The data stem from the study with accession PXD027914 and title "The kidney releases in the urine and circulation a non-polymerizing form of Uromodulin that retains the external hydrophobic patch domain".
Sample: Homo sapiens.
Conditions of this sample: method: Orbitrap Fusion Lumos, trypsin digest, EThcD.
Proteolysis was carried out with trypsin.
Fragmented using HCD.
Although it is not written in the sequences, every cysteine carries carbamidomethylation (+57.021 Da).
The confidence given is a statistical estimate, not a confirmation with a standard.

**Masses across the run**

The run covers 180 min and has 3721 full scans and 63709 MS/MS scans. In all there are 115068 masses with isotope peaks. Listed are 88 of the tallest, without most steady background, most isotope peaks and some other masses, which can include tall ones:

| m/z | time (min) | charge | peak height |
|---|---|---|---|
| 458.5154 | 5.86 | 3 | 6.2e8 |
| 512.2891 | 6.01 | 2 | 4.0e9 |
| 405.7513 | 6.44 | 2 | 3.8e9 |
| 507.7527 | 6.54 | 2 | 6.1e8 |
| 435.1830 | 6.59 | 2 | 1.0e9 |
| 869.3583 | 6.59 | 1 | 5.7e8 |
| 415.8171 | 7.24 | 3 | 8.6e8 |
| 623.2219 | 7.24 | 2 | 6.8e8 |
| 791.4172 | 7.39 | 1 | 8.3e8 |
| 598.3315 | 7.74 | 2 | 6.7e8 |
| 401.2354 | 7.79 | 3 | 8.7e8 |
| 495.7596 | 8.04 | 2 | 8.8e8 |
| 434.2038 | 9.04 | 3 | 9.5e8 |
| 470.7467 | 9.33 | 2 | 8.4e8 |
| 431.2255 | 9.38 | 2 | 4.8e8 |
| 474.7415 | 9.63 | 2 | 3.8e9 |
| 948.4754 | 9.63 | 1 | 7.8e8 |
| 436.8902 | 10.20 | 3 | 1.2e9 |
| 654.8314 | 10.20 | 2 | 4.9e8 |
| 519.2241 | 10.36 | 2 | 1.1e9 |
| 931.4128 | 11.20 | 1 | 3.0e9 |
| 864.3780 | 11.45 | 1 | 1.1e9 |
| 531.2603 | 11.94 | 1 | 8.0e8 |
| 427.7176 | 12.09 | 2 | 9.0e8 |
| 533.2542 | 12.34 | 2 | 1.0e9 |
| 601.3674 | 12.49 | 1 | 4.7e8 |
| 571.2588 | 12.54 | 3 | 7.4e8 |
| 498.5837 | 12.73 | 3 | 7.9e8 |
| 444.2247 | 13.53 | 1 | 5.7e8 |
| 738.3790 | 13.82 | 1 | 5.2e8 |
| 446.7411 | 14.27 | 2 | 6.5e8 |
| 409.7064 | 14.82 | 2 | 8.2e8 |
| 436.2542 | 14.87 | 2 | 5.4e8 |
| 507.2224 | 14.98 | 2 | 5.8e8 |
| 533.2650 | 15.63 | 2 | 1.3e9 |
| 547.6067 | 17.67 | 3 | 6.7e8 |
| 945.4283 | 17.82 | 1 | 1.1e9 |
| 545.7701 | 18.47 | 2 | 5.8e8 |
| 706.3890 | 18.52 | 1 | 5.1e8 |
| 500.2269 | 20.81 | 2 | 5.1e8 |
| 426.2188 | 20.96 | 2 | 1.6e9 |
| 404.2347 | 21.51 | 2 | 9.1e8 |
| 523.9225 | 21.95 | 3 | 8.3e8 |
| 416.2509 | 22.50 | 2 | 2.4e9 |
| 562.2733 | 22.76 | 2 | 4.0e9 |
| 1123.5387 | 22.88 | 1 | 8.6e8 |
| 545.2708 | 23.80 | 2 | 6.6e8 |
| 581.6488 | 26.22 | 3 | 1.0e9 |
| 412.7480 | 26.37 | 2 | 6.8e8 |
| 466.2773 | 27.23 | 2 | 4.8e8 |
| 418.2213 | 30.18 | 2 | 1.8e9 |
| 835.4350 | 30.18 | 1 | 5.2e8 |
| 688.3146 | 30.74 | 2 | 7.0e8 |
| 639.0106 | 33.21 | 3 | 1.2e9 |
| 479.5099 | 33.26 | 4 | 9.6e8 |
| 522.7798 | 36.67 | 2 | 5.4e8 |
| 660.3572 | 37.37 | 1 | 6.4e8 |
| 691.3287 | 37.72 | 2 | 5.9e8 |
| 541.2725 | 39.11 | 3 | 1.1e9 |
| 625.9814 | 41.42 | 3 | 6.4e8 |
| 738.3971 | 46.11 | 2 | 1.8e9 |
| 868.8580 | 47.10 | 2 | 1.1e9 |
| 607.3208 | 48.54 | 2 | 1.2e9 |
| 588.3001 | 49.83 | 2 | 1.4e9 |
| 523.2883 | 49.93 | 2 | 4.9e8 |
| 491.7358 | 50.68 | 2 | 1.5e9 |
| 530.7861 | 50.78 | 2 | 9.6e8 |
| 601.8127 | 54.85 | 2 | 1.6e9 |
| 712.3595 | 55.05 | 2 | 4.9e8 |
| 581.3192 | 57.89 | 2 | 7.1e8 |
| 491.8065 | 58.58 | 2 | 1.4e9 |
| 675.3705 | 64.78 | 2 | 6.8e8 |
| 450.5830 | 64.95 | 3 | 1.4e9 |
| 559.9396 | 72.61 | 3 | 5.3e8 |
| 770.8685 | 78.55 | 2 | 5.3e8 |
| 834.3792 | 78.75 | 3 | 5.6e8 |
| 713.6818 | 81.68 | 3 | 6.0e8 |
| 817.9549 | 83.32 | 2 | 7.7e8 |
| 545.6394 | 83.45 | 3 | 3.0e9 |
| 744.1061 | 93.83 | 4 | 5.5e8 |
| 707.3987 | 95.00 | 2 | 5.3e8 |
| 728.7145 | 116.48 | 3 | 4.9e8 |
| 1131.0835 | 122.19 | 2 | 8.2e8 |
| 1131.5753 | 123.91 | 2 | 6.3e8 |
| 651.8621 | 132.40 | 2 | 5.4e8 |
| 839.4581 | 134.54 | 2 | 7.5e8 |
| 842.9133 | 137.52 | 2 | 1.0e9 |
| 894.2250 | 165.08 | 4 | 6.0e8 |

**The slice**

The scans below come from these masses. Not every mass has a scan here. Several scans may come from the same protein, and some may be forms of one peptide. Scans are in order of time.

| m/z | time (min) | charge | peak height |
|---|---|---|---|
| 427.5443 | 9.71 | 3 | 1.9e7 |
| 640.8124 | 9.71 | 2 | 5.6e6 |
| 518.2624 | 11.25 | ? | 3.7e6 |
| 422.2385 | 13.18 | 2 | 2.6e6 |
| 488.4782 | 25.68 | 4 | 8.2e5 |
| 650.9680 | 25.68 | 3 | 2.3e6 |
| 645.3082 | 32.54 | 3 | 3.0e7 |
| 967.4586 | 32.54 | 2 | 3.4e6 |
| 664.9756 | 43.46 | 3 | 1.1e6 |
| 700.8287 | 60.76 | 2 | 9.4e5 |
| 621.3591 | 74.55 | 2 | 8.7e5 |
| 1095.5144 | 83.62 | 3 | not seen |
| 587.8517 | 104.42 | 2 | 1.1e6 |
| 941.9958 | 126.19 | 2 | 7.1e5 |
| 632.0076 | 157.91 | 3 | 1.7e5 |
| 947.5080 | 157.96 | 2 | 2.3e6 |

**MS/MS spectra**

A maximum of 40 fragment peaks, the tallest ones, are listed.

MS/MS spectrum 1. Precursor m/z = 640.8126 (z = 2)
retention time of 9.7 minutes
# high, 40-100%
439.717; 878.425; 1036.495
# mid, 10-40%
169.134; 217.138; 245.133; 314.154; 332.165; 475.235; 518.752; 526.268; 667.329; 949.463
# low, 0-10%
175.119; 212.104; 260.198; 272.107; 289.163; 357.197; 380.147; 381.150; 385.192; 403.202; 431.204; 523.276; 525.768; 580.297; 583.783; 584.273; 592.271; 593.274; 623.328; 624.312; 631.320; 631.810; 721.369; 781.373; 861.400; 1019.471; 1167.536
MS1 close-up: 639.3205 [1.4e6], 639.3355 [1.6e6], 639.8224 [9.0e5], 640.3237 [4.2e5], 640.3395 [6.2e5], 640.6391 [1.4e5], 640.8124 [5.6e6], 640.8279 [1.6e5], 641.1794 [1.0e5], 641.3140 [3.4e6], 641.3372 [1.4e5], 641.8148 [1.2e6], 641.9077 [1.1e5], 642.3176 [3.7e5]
Fragment annotation:
175.119  y1
289.163  y2
523.276  y4
580.297  y5
667.329  y6
781.373  y7
878.425  y8
439.717  y8++
949.463  y9
475.235  y9++
1036.495  y10
518.752  y10++
1167.536  y11
584.273  y11++
245.133  b2
332.165  b3
403.202  b4
861.400  y8-NH3
431.204  y8-NH3++
1019.471  y10-NH3
314.154  b3-H2O
385.192  b4-H2O
217.138  a2
631.810  parent-H2O++
212.104  internal PN
Shortlist:
1. LMSAPNSGPHNR (prob. 99%)

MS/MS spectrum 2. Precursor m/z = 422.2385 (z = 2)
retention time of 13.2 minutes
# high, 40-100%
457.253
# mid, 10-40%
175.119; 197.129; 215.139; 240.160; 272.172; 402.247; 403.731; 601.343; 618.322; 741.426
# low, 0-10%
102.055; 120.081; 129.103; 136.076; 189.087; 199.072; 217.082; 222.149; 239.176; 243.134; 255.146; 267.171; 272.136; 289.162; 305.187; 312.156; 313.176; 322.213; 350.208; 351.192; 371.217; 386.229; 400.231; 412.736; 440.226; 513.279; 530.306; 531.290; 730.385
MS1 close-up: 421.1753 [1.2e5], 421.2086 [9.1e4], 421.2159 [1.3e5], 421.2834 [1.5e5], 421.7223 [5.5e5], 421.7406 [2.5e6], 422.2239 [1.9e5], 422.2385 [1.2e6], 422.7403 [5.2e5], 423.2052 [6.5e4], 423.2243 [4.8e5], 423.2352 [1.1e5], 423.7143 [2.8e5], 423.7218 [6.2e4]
Fragment annotation:
175.119  y1
530.306  y5
601.343  y6
730.385  y7
243.134  b2
513.279  y5-NH3
215.139  a2
102.055  imm. E
Shortlist:
1. LEAGLQGR (prob. 98%)

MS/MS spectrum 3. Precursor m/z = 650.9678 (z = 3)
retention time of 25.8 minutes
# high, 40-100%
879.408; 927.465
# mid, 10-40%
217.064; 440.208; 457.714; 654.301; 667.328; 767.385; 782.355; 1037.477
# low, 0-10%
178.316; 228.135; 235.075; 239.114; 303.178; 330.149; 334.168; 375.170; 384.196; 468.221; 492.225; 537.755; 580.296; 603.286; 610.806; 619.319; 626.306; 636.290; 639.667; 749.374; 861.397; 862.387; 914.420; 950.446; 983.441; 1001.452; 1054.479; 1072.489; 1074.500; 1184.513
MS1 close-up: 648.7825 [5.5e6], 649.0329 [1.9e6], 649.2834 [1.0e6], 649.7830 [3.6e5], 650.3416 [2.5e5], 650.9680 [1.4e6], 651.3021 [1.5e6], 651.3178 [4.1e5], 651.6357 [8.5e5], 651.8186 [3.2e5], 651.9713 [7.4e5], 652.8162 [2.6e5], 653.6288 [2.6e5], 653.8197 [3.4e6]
Fragment annotation:
580.296  y5
667.328  y6
334.168  y6++
782.355  y7
879.408  y8
440.208  y8++
950.446  y9
1037.477  y10
1184.513  y11
239.114  b2
468.221  b5
654.301  b6
767.385  b7
384.196  b7++
914.420  b8
457.714  b8++
1001.452  b9
1072.489  b10
861.397  y8-H2O
862.387  y8-NH3
636.290  b6-H2O
749.374  b7-H2O
983.441  b9-H2O
492.225  b9-H2O++
1054.479  b10-H2O
626.306  a6
217.064  internal M(ox)S-H2O
235.075  internal M(ox)S
Shortlist:
1. HTASAWLM(ox)SAPN(deam)SGPHNR (prob. 99%)

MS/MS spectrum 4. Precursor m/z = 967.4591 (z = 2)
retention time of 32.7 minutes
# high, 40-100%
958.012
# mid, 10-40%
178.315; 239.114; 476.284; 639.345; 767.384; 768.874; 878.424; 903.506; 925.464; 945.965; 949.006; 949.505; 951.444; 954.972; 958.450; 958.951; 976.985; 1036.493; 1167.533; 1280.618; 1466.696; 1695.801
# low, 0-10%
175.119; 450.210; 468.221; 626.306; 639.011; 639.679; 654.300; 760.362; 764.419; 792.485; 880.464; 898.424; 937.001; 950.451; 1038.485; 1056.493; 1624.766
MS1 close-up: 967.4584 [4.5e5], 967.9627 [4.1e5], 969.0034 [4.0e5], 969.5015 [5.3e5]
Relative to scan 1, this peptide measures about 653.29 Da heavier. Shared peaks include that scan's y1, y8, y10 and y11. Shifted by that mass: scan 1's b2 to 898.424 (b8 here), b4 to 1056.493 (b10 here).
Fragment annotation:
175.119  y1
878.424  y8
1036.493  y10
1167.533  y11
1280.618  y12
1466.696  y13
1624.766  y15
1695.801  y16
239.114  b2
468.221  b5
654.300  b6
767.384  b7
898.424  b8
1056.493  b10
760.362  y14-H2O++
450.210  b5-H2O
1038.485  b10-H2O
626.306  a6
958.450  parent-H2O++
958.951  parent-NH3++
Shortlist:
1. HTASAWLMSAPNSGPHNR (prob. 90%)

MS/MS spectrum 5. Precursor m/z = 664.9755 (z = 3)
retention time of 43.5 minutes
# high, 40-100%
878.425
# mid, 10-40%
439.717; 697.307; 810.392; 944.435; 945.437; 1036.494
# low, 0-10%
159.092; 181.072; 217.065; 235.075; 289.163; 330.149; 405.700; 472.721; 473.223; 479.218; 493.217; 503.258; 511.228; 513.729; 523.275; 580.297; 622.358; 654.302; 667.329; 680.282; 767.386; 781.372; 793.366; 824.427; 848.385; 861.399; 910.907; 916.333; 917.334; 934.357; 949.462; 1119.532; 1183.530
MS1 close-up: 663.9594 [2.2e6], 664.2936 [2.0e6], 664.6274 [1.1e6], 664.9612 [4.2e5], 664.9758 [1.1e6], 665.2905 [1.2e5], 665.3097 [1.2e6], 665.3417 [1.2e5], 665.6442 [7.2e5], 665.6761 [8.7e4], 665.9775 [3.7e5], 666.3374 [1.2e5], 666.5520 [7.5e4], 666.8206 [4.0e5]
Compared with scan 1, the neutral mass is about 712.29 Da heavier. Recurring here: that scan's y4, y5, y6, y7, y8, y8++, y9 and y10.
Fragment annotation:
289.163  y2
523.275  y4
580.297  y5
667.329  y6
781.372  y7
878.425  y8
439.717  y8++
949.462  y9
1036.494  y10
1183.530  y11
181.072  b1
511.228  b5
697.307  b6
810.392  b7
405.700  b7++
479.218  b8++
861.399  y8-NH3
1119.532  y11-CH4SO
493.217  b5-H2O
513.729  b9-H2O++
217.065  internal M(ox)S-H2O
235.075  internal M(ox)S
159.092  imm. W
Shortlist:
1. (carb)-HTASAWLM(ox)SAPNSGPHNR (prob. 85%)

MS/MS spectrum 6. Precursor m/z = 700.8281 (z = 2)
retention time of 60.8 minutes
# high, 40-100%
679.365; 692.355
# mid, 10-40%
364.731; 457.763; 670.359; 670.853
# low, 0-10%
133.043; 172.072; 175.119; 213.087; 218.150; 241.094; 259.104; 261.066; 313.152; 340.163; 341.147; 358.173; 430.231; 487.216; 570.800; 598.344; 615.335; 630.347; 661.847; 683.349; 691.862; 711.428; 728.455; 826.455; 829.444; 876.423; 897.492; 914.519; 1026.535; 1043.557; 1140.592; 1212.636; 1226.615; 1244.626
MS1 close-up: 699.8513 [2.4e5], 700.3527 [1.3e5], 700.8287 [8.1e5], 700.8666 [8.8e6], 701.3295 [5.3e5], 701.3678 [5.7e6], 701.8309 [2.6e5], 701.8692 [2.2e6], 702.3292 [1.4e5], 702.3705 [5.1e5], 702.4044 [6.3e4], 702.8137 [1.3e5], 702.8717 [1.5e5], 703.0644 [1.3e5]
Fragment annotation:
218.150  y2
430.231  y4
630.347  y6
829.444  y8
1140.592  y11
570.800  y11++
261.066  b2
133.043  imm. C(cam)
Shortlist:
1. (carb)-GCPDVQASLPDAK (prob. 40%)

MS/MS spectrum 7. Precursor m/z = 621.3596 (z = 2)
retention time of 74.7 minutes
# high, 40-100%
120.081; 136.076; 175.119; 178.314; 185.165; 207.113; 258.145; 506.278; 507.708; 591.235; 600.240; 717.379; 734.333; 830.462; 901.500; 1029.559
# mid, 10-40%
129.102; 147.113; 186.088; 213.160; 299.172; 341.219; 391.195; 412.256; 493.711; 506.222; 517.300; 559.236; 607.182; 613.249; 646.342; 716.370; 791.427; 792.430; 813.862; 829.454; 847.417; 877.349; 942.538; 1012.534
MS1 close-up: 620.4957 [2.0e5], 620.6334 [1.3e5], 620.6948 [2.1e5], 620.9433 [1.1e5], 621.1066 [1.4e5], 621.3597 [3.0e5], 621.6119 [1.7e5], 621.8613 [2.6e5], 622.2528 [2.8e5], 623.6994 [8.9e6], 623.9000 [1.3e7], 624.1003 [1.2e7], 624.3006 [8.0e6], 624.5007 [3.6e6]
Fragment annotation:
147.113  y1
517.300  y4
646.342  y5
717.379  y6
830.462  y7
901.500  y8
1029.559  y9
213.160  b2
341.219  b3
412.256  b4
129.102  y1-H2O
258.145  y2-NH3
1012.534  y9-NH3
506.278  y9-H2O++
185.165  a2
Shortlist:
1. VIQALAELEQK (prob. 99%)

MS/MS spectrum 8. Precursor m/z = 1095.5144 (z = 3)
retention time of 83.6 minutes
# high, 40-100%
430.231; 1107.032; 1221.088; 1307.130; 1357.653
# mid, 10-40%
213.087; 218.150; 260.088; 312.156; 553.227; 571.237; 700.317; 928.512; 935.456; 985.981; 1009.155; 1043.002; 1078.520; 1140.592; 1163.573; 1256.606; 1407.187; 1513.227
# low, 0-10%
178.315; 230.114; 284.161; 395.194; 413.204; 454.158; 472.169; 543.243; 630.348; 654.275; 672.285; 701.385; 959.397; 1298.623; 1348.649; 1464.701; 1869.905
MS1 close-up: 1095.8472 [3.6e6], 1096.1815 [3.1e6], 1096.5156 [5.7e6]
Fragment annotation:
218.150  y2
430.231  y4
630.348  y6
701.385  y7
928.512  y9
1140.592  y11
1357.653  y13
1869.905  y18
935.456  y18++
985.981  y19++
1043.002  y20++
1078.520  y21++
1107.032  y22++
1163.573  y23++
1221.088  y24++
1256.606  y25++
1307.130  y26++
1407.187  y28++
1464.701  y29++
1513.227  y30++
1009.155  y30+++
260.088  b3
472.169  b5
571.237  b6
672.285  b7
959.397  b10
413.204  y4-NH3
1298.623  y26-NH3++
1348.649  y27-H2O++
454.158  b5-H2O
553.227  b6-H2O
654.275  b7-H2O
543.243  a6
213.087  internal PD
312.156  internal PDV
Shortlist:
1. DGSPDVTTADIGANTPDATKGCPDVQASLPDAK (prob. 99%)

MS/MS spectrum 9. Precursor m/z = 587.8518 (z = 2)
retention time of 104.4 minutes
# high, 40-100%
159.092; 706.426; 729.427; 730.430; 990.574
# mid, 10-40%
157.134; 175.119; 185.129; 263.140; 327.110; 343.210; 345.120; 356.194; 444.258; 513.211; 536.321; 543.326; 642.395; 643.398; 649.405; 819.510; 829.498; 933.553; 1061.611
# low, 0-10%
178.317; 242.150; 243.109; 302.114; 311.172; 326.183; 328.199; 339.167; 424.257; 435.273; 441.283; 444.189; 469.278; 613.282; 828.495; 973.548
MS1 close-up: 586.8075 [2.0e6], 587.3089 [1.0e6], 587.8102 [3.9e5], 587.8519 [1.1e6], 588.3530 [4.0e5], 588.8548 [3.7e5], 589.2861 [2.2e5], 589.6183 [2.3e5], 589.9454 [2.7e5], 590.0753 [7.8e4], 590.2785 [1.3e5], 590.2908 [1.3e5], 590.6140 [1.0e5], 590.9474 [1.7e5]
Fragment annotation:
175.119  y1
435.273  y3
536.321  y4
649.405  y5
706.426  y6
819.510  y7
933.553  y8
990.574  y9
1061.611  y10
185.129  b2
242.150  b3
356.194  b4
469.278  b5
973.548  y9-NH3
339.167  b4-NH3
157.134  a2
328.199  a4
441.283  a5
243.109  internal AGN
Shortlist:
1. LAGNLGLTFLR (prob. 99%)

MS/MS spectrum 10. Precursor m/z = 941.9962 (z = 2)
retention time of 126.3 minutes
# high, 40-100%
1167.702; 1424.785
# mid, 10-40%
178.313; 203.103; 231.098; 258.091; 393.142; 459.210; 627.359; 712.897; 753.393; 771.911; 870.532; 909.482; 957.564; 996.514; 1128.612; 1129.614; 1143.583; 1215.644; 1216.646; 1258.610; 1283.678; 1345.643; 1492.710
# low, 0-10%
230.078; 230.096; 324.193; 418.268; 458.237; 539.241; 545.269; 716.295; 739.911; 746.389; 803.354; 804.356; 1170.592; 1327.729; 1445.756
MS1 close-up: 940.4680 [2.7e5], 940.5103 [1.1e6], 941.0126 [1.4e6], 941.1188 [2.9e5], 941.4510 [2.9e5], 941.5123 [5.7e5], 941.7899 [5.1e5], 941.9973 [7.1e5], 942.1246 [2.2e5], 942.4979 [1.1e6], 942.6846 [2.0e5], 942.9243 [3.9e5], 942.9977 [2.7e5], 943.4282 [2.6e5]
Fragment annotation:
418.268  y4
870.532  y8
957.564  y9
1167.702  y11
1327.729  y12
1424.785  y13
712.897  y13++
231.098  b2
459.210  b4
716.295  b6
203.103  a2
230.096  internal PC-CO
258.091  internal PC
Shortlist:
1. TELDPCPLSPELLGLTK (prob. 90%)

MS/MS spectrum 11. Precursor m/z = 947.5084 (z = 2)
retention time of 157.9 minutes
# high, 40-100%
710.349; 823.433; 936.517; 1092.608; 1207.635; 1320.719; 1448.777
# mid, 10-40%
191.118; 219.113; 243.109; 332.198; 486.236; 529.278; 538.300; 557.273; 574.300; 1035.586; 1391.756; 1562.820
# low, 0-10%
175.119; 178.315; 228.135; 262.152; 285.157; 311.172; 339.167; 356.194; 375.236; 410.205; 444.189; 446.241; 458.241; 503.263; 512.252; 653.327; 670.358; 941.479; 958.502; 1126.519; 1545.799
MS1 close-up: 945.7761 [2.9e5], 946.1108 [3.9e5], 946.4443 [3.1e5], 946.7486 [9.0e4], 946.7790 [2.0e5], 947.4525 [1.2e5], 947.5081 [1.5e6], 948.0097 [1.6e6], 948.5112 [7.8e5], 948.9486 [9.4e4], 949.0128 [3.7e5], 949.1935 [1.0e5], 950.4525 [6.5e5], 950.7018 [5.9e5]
Fragment annotation:
175.119  y1
262.152  y2
375.236  y3
538.300  y4
653.327  y5
710.349  y6
823.433  y7
936.517  y8
1035.586  y9
1092.608  y10
1207.635  y11
1320.719  y12
1391.756  y13
1448.777  y14
1562.820  y15
219.113  b2
332.198  b3
446.241  b4
503.263  b5
574.300  b6
958.502  b10
1545.799  y15-NH3
486.236  b5-NH3
557.273  b6-NH3
670.358  b7-NH3
941.479  b10-NH3
191.118  a2
228.135  internal LN
243.109  internal NGA
285.157  internal LNG
356.194  internal LNGA
Shortlist:
1. AFLNGALDGVILGDYLSR (prob. 99%)

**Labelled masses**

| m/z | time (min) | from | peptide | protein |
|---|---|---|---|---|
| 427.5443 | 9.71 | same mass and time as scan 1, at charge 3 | LMSAPNSGPHNR | PGLYRP2 |
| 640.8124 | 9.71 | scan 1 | LMSAPNSGPHNR | PGLYRP2 |
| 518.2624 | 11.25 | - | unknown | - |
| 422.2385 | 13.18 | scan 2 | LEAGLQGR | PGLYRP2 |
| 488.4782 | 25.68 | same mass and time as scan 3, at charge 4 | HTASAWLM(ox)SAPN(deam)SGPHNR | PGLYRP2 |
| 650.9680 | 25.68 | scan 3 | HTASAWLM(ox)SAPN(deam)SGPHNR | PGLYRP2 |
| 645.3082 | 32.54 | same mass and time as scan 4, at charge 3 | HTASAWLMSAPNSGPHNR | PGLYRP2 |
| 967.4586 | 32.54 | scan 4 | HTASAWLMSAPNSGPHNR | PGLYRP2 |
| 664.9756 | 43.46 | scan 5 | (carb)-HTASAWLM(ox)SAPNSGPHNR | PGLYRP2 |
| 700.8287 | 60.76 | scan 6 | (carb)-GCPDVQASLPDAK (only a guess) | PGLYRP2, if the peptide is right |
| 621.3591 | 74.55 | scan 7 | VIQALAELEQK | PGLYRP2 |
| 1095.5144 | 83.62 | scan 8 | DGSPDVTTADIGANTPDATKGCPDVQASLPDAK | PGLYRP2 |
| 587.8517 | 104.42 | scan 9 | LAGNLGLTFLR | PGLYRP2 |
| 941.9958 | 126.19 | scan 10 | TELDPCPLSPELLGLTK | PGLYRP2 |
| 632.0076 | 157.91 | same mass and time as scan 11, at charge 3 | AFLNGALDGVILGDYLSR | PGLYRP2 |
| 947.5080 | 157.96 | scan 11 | AFLNGALDGVILGDYLSR | PGLYRP2 |

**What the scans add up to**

- Scans 1, 2, 3, 4, 5, 7, 8, 9, 10 and 11: 8 peptides of N-acetylmuramoyl-L-alanine amidase (PGLYRP2, Q96PD5). These scans cover residues 30-40, 48-65, 79-95, 128-135, 175-207, 223-233 and 271-288 of its 576 residues. Scan 6 may belong here too.